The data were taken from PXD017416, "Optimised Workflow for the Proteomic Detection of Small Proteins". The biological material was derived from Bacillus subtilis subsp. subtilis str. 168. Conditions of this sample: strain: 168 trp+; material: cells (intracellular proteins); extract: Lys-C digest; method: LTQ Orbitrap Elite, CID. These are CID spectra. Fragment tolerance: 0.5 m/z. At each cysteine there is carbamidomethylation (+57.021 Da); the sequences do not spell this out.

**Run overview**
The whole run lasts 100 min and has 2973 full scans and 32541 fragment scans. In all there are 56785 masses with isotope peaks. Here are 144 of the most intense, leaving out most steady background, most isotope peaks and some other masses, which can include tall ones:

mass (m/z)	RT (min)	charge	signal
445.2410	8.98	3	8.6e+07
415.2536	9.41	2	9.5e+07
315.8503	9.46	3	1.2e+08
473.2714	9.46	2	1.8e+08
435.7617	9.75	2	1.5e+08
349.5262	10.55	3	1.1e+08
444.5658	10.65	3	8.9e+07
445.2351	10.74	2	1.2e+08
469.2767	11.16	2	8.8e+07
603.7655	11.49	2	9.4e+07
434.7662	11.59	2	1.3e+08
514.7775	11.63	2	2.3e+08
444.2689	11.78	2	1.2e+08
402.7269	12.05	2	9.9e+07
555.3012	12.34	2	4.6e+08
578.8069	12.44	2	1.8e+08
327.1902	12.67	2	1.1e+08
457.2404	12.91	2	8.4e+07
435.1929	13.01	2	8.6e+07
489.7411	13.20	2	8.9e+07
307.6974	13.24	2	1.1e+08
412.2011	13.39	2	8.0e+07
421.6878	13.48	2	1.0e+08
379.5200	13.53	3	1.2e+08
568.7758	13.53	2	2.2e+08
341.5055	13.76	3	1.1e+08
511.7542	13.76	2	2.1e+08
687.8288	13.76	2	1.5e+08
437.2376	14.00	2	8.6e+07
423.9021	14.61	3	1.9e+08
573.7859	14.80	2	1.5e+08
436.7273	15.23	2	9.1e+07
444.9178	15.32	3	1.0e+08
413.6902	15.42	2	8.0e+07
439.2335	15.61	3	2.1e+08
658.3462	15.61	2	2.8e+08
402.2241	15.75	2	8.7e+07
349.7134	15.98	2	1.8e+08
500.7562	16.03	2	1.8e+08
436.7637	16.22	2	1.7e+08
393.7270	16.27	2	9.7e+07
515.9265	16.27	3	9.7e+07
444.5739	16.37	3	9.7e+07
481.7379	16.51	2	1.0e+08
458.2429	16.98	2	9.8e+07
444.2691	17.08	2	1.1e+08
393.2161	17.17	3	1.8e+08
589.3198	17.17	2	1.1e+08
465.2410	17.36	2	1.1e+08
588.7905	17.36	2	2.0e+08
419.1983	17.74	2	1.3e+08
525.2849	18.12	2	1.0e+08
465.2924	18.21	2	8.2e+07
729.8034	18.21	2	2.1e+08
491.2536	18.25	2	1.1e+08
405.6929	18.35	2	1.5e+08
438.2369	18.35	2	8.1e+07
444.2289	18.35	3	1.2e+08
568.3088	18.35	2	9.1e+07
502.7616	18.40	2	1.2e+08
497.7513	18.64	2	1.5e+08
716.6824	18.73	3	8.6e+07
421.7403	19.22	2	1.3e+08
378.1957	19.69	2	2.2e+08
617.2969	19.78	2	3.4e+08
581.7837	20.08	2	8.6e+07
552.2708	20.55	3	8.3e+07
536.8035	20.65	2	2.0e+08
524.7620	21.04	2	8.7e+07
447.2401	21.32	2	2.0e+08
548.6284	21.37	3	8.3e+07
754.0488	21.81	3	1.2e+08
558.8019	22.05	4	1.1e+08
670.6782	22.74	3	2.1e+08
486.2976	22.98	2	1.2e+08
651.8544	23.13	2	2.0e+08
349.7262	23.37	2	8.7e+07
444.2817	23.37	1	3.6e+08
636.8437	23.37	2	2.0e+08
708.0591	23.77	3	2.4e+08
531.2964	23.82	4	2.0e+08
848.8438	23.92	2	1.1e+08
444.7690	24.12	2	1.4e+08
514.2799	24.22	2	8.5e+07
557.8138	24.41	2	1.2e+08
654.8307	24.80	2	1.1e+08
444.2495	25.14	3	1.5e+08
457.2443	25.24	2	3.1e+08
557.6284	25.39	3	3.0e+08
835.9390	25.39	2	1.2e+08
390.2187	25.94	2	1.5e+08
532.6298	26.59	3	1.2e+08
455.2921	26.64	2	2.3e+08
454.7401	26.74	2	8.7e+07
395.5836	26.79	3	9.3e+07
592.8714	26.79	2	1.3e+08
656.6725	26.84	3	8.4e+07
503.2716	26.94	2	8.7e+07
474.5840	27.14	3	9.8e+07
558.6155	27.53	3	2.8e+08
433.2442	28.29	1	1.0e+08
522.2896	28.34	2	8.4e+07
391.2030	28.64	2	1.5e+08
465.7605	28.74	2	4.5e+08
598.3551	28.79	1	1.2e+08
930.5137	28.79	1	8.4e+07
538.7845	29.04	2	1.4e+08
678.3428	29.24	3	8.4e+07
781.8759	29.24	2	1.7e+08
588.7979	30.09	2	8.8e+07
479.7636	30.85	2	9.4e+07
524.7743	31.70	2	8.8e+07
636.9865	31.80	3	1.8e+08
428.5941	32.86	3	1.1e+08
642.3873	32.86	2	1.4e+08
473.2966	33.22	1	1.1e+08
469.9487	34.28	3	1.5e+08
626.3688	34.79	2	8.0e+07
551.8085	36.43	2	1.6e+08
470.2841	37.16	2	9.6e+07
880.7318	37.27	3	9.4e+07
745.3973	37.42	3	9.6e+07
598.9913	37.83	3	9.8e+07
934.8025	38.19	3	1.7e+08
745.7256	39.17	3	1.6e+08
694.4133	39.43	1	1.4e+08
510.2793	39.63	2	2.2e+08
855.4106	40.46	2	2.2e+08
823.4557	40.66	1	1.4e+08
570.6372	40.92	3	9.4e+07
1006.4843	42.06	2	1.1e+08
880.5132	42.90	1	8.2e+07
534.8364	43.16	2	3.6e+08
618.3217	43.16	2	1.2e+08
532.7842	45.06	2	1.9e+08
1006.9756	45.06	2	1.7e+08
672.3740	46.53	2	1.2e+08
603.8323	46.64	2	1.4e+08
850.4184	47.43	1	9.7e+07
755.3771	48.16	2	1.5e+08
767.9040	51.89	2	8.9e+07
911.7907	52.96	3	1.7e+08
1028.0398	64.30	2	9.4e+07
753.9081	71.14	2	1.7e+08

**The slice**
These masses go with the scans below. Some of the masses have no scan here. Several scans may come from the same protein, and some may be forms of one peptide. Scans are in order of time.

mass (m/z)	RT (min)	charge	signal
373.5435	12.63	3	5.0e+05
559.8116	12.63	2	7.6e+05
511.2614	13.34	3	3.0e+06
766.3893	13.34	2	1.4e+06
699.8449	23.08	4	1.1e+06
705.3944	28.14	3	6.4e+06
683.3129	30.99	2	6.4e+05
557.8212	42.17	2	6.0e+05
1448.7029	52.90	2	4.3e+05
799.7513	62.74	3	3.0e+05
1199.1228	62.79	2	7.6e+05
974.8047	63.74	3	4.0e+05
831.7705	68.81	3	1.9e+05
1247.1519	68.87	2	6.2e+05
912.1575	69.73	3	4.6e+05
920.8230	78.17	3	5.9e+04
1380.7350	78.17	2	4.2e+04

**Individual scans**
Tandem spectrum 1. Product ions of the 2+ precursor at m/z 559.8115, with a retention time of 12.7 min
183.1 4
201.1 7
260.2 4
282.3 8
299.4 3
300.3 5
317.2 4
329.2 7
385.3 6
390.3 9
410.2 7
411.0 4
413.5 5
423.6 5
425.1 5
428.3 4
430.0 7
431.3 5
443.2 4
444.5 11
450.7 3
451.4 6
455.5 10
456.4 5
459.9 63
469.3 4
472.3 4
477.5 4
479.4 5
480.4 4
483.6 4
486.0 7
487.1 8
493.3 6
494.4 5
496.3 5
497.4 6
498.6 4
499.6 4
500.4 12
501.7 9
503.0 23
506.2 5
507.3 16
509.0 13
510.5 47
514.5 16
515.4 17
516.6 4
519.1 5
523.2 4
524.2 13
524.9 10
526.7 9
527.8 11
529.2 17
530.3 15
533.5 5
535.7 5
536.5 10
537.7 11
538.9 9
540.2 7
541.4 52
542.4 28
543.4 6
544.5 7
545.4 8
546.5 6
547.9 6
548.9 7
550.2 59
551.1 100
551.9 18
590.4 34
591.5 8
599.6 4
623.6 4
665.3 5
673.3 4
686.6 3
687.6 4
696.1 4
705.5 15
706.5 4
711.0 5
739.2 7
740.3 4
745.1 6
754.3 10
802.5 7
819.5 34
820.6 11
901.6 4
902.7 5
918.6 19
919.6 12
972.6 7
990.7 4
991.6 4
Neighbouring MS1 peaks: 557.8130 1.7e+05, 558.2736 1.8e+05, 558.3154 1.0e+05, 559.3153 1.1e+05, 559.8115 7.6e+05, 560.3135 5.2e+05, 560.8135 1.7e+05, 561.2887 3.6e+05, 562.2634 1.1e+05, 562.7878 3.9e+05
Peptide call: VTVNDSISRK - 99%
Peaks accounted for: 551.1 precursor-18^2, 459.9 y8^2, 510.5 y9^2, 819.5 y7, 590.4 y5, 918.6 y8, 705.5 y6, 919.6 y8 iso1, 820.6 y7 iso1, 390.3 y3, 282.3 b3-18, 591.5 y5 iso1, 972.6 b9, 802.5 y7-17, 300.3 b3, 706.5 y6 iso1, 183.1 b2-18, 901.6 y8-17

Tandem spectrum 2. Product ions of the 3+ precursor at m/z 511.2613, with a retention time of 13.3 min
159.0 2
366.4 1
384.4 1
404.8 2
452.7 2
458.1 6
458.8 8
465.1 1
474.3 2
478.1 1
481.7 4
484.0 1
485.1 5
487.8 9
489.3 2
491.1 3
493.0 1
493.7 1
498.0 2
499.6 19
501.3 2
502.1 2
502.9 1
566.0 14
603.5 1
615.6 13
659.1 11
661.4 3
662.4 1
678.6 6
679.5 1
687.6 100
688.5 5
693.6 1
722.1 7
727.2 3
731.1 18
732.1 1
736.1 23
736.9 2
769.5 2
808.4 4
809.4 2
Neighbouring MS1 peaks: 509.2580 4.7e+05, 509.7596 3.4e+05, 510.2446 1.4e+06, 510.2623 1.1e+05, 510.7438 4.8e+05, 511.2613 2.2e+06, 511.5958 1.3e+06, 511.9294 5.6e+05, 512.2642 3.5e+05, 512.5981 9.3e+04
Peptide call: ASGSVNREQEDIVK - 99%
Peaks accounted for: 687.6 y12^2, 731.1 y13^2, 566.0 y9^2, 615.6 y10^2, 659.1 y11^2, 487.8 y13^3, 458.8 y12^3, 722.1 y13-18^2, 159.0 b2

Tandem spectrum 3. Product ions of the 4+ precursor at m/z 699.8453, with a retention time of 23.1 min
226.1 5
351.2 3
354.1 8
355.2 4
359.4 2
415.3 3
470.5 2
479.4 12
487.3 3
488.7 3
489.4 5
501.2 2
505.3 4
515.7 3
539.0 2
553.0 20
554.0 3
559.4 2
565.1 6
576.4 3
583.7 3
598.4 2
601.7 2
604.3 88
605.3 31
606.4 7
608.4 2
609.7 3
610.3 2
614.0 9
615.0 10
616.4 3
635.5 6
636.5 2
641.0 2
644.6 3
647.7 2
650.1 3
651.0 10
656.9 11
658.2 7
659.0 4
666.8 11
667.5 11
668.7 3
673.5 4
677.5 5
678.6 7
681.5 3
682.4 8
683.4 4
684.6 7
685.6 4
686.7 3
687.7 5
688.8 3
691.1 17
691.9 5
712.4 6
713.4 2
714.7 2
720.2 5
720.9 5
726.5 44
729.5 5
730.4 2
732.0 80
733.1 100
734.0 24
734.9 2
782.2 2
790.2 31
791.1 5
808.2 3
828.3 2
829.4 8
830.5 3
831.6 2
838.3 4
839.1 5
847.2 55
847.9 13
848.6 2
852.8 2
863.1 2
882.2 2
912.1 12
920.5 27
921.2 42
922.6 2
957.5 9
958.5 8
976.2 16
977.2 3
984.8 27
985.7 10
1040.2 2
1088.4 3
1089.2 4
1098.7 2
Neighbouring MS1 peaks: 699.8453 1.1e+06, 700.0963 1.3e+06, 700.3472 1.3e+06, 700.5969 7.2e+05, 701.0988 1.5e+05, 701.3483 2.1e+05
Peptide call: HGYFVPQQFNNPSNPEIHRQTTGK - 99%
Peaks accounted for: 733.1 y13^2, 604.3 b5, 732.0 y19^3, 847.2 y15^2, 605.3 b5 iso1, 790.2 y14^2, 984.8 y17^2, 553.0 b9^2, 479.4 b8^2, 656.9 y17^3, 666.8 b11^2, 957.5 b8, 829.4 b7, 505.3 b4, 830.5 b7 iso1

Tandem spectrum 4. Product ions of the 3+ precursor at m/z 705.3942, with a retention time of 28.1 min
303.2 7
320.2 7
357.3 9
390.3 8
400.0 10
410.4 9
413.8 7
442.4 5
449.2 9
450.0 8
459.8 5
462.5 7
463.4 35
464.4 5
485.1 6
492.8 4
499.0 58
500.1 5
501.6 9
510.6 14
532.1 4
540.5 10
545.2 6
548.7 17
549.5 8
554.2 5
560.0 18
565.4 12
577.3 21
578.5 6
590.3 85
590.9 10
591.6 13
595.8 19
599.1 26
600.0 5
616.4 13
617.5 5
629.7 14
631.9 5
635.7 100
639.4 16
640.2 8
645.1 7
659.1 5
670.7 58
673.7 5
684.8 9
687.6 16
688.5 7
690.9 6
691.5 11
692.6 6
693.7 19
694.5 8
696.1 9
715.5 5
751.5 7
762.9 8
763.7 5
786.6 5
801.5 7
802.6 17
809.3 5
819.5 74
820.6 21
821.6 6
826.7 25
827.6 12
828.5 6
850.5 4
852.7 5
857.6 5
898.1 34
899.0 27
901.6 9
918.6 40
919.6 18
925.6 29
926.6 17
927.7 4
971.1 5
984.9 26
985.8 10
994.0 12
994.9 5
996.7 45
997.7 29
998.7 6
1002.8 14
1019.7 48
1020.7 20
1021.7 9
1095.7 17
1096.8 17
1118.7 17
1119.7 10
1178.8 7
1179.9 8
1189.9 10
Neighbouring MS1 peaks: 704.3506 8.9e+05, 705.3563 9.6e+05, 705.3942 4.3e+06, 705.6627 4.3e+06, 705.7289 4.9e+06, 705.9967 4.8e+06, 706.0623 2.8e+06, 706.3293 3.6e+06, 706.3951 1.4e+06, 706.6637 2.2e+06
Compared with scan 1, this peptide measures about 995.55 Da heavier. Recurring here: that scan's y3, y7, y8 and y9^2.
Peptide call: YRPQAPIVAVTVNDSISRK - 99%
Peaks accounted for: 819.5 y7, 499.0 b9^2, 1019.7 y9, 996.7 b9, 918.6 y8, 463.4 b8^2, 898.1 y17^2, 997.7 b9 iso1, 925.6 b8, 599.1 b11^2, 984.9 b18^2, 826.7 b7, 820.6 y7 iso1, 1020.7 y9 iso1, 919.6 y8 iso1, 560.0 y10^2, 926.6 b8 iso1, 1095.7 b10, 548.7 b10^2, 1118.7 y10, 639.4 b12-18^2, 510.6 y9^2, 616.4 b5, 827.6 b7 iso1, 1189.9 y11, 1119.7 y10 iso1, 901.6 y8-17, 357.3 b6^2, 410.4 y7^2, 390.3 y3, 801.5 y7-18, 320.2 b2, 1178.8 b11-18, 413.8 b7^2, 617.5 b5 iso1

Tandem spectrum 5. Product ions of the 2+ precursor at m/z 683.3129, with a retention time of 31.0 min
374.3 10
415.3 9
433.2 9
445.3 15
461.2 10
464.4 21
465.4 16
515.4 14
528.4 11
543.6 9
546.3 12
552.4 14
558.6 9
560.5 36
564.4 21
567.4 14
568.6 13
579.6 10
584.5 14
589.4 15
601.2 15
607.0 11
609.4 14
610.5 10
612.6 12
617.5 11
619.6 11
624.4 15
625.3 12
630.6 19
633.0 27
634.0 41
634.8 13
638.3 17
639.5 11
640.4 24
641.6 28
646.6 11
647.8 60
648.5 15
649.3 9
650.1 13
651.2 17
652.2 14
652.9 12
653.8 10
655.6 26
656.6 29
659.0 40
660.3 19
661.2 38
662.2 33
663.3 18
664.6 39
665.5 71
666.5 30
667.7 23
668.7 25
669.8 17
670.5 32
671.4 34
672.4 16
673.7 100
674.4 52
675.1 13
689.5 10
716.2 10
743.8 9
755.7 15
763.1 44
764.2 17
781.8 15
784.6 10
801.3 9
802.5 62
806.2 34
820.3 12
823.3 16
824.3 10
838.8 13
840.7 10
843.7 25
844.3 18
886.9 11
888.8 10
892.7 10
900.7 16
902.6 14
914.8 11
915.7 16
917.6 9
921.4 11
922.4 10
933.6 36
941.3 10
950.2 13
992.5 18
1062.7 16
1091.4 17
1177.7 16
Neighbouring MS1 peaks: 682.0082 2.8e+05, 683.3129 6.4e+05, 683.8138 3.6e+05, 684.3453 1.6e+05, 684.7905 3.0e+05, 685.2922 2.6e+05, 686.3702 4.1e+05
Peptide call: STDEMLEDAVQK - 99%
Peaks accounted for: 802.5 y7, 674.4 precursor-18^2, 560.5 y5, 933.6 y8, 806.2 b7, 564.4 b5, 992.5 b9, 1091.4 b10, 1062.7 y9, 1177.7 y10, 445.3 y4, 546.3 b5-18, 921.4 b8, 374.3 y3, 689.5 y6, 415.3 b4-18, 433.2 b4

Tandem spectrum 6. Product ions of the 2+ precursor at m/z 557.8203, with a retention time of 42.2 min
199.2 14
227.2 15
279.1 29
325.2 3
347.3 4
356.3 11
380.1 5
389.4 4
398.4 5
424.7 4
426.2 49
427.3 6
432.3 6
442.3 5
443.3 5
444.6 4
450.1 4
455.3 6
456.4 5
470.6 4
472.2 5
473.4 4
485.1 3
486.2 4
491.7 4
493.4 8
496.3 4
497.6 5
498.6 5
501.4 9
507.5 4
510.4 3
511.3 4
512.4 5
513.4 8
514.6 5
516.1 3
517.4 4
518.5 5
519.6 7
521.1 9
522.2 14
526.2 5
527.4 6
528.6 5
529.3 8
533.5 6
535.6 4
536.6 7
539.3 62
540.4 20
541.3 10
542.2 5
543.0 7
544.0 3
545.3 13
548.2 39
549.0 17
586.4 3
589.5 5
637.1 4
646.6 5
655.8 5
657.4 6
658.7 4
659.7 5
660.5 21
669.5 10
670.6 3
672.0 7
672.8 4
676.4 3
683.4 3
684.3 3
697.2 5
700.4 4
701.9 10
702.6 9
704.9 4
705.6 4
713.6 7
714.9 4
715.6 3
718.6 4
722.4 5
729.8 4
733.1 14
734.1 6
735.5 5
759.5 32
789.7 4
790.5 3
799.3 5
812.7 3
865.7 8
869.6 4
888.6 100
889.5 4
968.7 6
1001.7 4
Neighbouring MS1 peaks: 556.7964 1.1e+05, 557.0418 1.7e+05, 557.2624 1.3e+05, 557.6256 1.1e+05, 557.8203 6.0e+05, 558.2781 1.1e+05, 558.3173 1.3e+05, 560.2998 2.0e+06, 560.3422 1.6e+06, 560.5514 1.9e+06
Peptide call: LLEVDLDAVK - 99%
Peaks accounted for: 888.6 y8, 759.5 y7, 660.5 y6, 227.2 b2, 199.2 a2, 545.3 y5, 356.3 b3, 501.4 y9^2, 968.7 b9, 455.3 b4, 527.4 y5-18, 432.3 y4, 1001.7 y9, 889.5 y8 iso1, 869.6 b8, 683.4 b6

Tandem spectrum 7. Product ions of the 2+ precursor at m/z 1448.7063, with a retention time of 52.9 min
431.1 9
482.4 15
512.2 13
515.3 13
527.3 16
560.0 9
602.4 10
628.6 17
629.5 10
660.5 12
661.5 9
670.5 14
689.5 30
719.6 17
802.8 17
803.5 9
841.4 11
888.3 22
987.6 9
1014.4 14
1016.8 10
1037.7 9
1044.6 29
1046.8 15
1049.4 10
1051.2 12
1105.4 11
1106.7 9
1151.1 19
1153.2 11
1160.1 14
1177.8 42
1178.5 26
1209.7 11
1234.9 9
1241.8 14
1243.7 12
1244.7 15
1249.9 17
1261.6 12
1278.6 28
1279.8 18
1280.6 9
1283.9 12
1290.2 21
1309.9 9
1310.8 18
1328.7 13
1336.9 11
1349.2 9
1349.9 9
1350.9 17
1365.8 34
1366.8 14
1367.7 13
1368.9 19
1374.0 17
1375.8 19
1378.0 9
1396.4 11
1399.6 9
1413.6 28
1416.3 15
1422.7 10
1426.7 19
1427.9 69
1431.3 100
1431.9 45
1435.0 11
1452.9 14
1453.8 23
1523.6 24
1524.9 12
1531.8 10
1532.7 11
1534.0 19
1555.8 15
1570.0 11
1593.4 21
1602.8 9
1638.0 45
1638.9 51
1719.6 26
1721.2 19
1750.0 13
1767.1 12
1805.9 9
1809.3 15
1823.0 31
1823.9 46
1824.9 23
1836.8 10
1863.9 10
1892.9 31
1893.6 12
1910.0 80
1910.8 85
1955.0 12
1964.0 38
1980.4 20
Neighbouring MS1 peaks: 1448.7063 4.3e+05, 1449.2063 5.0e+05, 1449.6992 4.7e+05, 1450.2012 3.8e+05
Relative to scan 5, the neutral mass is about 1530.79 Da heavier. The peaks in common include scan 5's y6, y7 and y10. Moved by the same mass: scan 5's b4 to 1964.0 (b20 here).
Peptide call: LALVSGVFAESGQNASSTDEMLEDAVQK - 90%
Peaks accounted for: 1910.0 y18, 1427.9 b15-17, 1638.9 y15 iso1, 1638.0 y15, 1177.8 y10, 1964.0 b20, 1365.8 y12, 1823.0 y17, 689.5 y6, 1044.6 y9-18, 1278.6 y11, 1523.6 y14, 1374.0 b14, 802.8 y7, 1046.8 a11 or y20-18^2, 1241.8 b13-18, 1452.9 y13, 1366.8 y12 iso1, 1261.6 y11-17, 1532.7 b16 iso1, 1531.8 b16, 987.6 b10

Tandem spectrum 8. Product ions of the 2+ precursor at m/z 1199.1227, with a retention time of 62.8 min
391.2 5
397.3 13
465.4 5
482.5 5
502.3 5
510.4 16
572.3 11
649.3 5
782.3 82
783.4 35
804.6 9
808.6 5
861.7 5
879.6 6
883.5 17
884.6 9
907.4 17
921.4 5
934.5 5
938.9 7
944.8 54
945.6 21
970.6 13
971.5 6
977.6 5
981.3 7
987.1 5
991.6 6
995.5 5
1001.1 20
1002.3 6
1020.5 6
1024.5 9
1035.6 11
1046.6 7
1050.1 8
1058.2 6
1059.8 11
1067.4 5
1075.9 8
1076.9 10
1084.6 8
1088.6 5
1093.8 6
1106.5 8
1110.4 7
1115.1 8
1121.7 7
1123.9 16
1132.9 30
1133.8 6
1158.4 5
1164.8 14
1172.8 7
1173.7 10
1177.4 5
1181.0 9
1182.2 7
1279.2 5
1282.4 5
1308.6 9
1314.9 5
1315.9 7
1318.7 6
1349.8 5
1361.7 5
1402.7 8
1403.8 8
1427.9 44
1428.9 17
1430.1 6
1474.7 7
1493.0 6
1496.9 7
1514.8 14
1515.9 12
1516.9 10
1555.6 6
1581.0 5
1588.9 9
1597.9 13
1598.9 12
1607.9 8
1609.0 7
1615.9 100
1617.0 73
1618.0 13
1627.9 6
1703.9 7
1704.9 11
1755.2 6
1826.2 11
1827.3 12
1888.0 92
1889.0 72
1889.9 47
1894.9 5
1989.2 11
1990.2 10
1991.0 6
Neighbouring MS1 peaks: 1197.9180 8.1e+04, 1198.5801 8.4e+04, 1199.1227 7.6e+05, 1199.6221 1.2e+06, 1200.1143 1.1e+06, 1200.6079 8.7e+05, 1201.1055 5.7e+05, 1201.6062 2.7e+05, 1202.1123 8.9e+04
Peptide call: VLAIIPSN(deam)GERYLSTPLYQFD - 95%
Peaks accounted for: 1615.9 b15, 1888.0 y16, 782.3 y6, 1617.0 b15 iso1, 1889.0 y16 iso1, 944.8 y16^2, 1427.9 b13, 783.4 y6 iso1, 1132.9 b20^2, 1001.1 y17^2, 883.5 y7, 1428.9 b13 iso1, 510.4 b5, 1514.8 b14, 397.3 b4, 970.6 y8, 1597.9 b15-18, 1827.3 b17 iso1, 1515.9 b14 iso1, 1989.2 b18, 1826.2 b17, 572.3 y4, 1990.2 b18 iso1, 884.6 y7 iso1, 1588.9 y13, 1403.8 y11 iso1, 1402.7 y11, 1703.9 y14, 1496.9 b14-18, 971.5 y8 iso1, 391.2 y3-18, 977.6 b10-18, 1314.9 b12, 482.5 a5, 995.5 b10

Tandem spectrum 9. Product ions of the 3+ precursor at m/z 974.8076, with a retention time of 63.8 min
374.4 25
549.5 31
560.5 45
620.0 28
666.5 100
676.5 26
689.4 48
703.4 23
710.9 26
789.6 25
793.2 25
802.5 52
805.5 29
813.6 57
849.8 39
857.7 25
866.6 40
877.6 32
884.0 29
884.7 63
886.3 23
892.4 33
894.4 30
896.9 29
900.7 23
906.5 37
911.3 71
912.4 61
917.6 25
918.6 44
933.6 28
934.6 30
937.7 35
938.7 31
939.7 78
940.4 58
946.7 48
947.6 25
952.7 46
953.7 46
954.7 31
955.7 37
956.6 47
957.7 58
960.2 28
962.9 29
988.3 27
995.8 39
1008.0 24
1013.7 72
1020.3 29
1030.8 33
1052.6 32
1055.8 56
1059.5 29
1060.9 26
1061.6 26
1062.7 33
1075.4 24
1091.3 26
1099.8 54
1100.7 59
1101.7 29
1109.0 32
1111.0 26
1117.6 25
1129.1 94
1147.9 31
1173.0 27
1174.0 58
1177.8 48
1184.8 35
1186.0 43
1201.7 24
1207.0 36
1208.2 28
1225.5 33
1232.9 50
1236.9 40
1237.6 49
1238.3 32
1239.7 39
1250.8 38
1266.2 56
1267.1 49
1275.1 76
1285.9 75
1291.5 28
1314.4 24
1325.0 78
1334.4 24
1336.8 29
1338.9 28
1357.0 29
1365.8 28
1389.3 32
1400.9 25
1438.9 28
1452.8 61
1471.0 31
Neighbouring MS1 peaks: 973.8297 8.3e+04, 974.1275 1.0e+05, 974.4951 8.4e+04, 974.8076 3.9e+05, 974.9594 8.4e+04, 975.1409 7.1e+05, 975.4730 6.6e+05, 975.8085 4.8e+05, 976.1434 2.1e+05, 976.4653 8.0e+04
Relative to scan 7, the neutral mass is about 26.00 Da heavier. Shared peaks include that scan's y6, y7, y12 and y13. Shifted by that mass: scan 7's b10 to 1013.7.
Peptide call: (+26)-LALVSGVFAESGQNASSTDEMLEDAVQK - 80%
Peaks accounted for: 666.5 b7, 1129.1 y21^2, 1325.0 b26^2, 1275.1 b25^2, 1285.9 b13, 1013.7 b10, 884.7 b9, 1452.8 y13, 1100.7 b11, 813.6 b8, 1055.8 y20^2, 802.5 y7, 689.4 y6, 560.5 y5, 866.6 b9-18, 995.8 b20^2, 1239.7 b24^2, 1250.8 y24^2, 955.7 y18^2, 1207.0 y23^2, 1062.7 y9, 549.5 b6-18, 1471.0 b15, 1020.3 y19^2, 1101.7 b11 iso1, 1357.0 y26^2, 1365.8 y12, 933.6 y8, 1117.6 b22^2, 374.4 y3

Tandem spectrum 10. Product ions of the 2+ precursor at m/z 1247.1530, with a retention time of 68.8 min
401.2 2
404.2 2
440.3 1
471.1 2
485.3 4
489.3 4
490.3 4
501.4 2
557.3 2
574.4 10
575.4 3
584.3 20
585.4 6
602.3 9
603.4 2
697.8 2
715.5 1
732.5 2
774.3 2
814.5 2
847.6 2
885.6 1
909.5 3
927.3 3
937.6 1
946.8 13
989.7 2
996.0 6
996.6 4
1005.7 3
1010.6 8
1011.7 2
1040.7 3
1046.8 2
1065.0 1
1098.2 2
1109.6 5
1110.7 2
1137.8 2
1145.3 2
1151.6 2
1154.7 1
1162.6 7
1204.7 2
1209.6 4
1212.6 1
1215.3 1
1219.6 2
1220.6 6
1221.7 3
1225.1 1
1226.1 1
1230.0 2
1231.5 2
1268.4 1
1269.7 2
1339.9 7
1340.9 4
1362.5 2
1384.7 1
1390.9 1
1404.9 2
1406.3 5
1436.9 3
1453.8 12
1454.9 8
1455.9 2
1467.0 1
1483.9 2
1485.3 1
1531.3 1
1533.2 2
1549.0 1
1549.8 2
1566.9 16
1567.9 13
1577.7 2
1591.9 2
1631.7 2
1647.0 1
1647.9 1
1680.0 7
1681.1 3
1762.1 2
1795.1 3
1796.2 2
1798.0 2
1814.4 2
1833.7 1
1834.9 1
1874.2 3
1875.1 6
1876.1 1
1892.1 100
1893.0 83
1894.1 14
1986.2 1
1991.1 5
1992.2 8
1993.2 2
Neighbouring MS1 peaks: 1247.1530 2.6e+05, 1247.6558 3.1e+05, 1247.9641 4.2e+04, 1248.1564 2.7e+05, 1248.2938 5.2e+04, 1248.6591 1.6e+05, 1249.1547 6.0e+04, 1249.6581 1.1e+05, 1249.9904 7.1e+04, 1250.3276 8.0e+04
Peptide call: GIGAGFVPDILNTEVYDEIFPVK - 99%
Peaks accounted for: 1892.1 y16, 1893.0 y16 iso1, 584.3 b7-18, 1566.9 y13, 946.8 y16^2, 1567.9 y13 iso1, 1453.8 y12, 574.4 a7, 602.3 b7, 1454.9 y12 iso1, 1010.6 y8, 1339.9 y11, 1680.0 y14, 1875.1 y16-17, 1220.6 y10-18, 1109.6 y9, 1991.1 y17, 1340.9 y11 iso1, 485.3 b6-18, 490.3 y4, 1436.9 y12-17, 909.5 b10-18, 1681.1 y14 iso1, 1795.1 y15, 1040.7 b11, 1762.1 b17, 847.6 y7, 1110.7 y9 iso1, 732.5 y6, 1098.2 y19^2, 1011.7 y8 iso1, 1796.2 y15 iso1, 1876.1 y16-17 iso1

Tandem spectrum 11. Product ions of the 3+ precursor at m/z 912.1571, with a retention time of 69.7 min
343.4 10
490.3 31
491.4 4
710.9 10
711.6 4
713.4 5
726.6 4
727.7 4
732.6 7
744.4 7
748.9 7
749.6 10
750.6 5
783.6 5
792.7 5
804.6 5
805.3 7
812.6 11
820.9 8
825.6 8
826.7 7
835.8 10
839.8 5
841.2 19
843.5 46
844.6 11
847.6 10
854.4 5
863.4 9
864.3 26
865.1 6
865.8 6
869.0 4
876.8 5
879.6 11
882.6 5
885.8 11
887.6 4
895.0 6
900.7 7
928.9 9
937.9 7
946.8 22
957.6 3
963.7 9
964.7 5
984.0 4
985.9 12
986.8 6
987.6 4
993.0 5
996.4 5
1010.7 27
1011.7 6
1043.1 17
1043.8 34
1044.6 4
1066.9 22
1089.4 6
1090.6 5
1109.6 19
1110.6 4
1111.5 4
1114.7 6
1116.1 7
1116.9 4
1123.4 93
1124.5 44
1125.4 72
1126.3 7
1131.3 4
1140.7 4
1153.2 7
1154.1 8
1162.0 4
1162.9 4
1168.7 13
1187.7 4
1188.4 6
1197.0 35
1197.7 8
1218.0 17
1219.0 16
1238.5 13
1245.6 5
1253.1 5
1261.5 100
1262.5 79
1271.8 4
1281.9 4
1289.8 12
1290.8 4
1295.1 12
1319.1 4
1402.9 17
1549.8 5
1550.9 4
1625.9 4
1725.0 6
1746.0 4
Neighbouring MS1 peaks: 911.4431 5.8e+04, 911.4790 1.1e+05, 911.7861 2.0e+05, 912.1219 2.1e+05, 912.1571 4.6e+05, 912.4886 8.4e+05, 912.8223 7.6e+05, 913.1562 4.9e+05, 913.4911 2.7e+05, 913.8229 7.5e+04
Relative to scan 10, the neutral mass is about 241.16 Da heavier. Shared peaks include that scan's y4, y7, y8, y9 and y16^2. Shifted by that mass: scan 10's b7 to 843.5 (b9 here).
Peptide call: IQGIGAGFVPDILNTEVYDEIFPVK - 90%
Peaks accounted for: 1123.4 b21^2, 843.5 b9, 1197.0 b22^2, 490.3 y4, 1010.7 y8, 1066.9 b20^2, 946.8 y16^2, 1109.6 y9, 1168.7 b12, 1295.1 b24^2, 844.6 b9 iso1, 847.6 y7, 343.4 y3, 863.4 b17^2, 748.9 b15^2, 744.4 b8, 1011.7 y8 iso1, 1725.0 b17, 1549.8 y13-17, 993.0 b19-18^2, 1625.9 b16, 1110.6 y9 iso1, 1162.0 y21^2, 491.4 y4 iso1, 1187.7 b22-18^2, 1550.9 y13-17 iso1

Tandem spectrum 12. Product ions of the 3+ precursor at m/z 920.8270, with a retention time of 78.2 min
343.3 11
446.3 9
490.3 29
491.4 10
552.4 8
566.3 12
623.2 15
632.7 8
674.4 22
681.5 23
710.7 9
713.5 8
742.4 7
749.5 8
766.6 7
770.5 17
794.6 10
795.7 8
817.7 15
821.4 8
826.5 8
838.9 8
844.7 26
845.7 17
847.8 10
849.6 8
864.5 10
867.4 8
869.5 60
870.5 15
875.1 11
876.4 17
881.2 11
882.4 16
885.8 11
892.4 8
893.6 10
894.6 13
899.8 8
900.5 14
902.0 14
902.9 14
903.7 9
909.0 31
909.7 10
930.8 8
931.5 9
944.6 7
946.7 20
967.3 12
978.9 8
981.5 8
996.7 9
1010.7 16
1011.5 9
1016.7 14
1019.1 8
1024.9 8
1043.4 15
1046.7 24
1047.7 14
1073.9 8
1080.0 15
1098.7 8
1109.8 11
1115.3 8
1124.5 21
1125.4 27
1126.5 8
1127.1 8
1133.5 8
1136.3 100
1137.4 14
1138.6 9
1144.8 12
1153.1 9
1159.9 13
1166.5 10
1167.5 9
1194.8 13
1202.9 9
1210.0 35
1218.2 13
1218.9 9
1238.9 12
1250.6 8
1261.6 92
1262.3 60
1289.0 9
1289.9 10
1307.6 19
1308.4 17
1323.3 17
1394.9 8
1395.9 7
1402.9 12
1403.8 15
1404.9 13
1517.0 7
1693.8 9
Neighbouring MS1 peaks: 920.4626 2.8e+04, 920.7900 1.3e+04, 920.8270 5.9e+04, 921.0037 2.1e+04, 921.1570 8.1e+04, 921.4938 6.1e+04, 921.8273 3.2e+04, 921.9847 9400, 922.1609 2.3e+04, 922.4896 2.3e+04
Compared with scan 11, the neutral mass is about 26.01 Da heavier. The peaks in common include scan 11's y3, y4, y8, y9 and y16^2. Shifted by that mass, divided by the ion's charge: that scan's b8 to 770.5, b9 to 869.5, b12 to 1194.8, b21^2 to 1136.3, b22^2 to 1210.0.
Peptide call: (+26)-IQGIGAGFVPDILNTEVYDEIFPVK - 90%
Peaks accounted for: 1136.3 b21^2, 869.5 b9, 1210.0 b22^2, 490.3 y4, 946.7 y16^2, 1307.6 b13 or b24^2, 770.5 b8, 1010.7 y8, 870.5 b9 iso1, 623.2 b7, 817.7 b16-18^2, 1194.8 b12, 566.3 b6, 1109.8 y9, 343.3 y3, 491.4 y4 iso1, 1011.5 y8 iso1, 826.5 b16^2, 1133.5 y20^2, 1127.1 b21-18^2, 742.4 a8

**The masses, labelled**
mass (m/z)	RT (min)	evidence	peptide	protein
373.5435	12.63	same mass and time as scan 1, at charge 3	VTVNDSISRK	pyk
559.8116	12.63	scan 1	VTVNDSISRK	pyk
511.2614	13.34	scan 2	ASGSVNREQEDIVK	ptsG
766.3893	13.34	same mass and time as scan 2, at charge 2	ASGSVNREQEDIVK	ptsG
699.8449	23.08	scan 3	HGYFVPQQFNNPSNPEIHRQTTGK	cysK
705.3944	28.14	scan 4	YRPQAPIVAVTVNDSISRK	pyk
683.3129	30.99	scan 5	STDEMLEDAVQK	pyk
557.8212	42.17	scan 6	LLEVDLDAVK	ptsG
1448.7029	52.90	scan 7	LALVSGVFAESGQNASSTDEMLEDAVQK	pyk
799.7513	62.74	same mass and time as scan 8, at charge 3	VLAIIPSN(deam)GERYLSTPLYQFD	cysK
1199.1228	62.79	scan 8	VLAIIPSN(deam)GERYLSTPLYQFD	cysK
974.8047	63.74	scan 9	(+26)-LALVSGVFAESGQNASSTDEMLEDAVQK (uncertain)	pyk, if the peptide is right
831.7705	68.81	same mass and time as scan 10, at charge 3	GIGAGFVPDILNTEVYDEIFPVK	cysK
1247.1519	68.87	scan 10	GIGAGFVPDILNTEVYDEIFPVK	cysK
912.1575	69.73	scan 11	IQGIGAGFVPDILNTEVYDEIFPVK	cysK
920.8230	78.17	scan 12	(+26)-IQGIGAGFVPDILNTEVYDEIFPVK	cysK
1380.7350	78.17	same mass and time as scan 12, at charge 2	(+26)-IQGIGAGFVPDILNTEVYDEIFPVK	cysK

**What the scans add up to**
- Scans 1, 4, 5 and 7: 4 peptides of Pyruvate kinase (pyk, P80885). These scans cover residues 392-438 of its 585 residues. Scan 9 may belong here too.
- Scans 2 and 6: 2 peptides of PTS system glucose-specific EIICBA component (ptsG, P20166). These scans cover residues 649-658 and 683-696 of its 699 residues.
- Scans 3, 8, 10, 11 and 12: 4 peptides of Cysteine synthase (cysK, P37887). These scans cover residues 137-160, 221-245 and 288-308 of its 308 residues.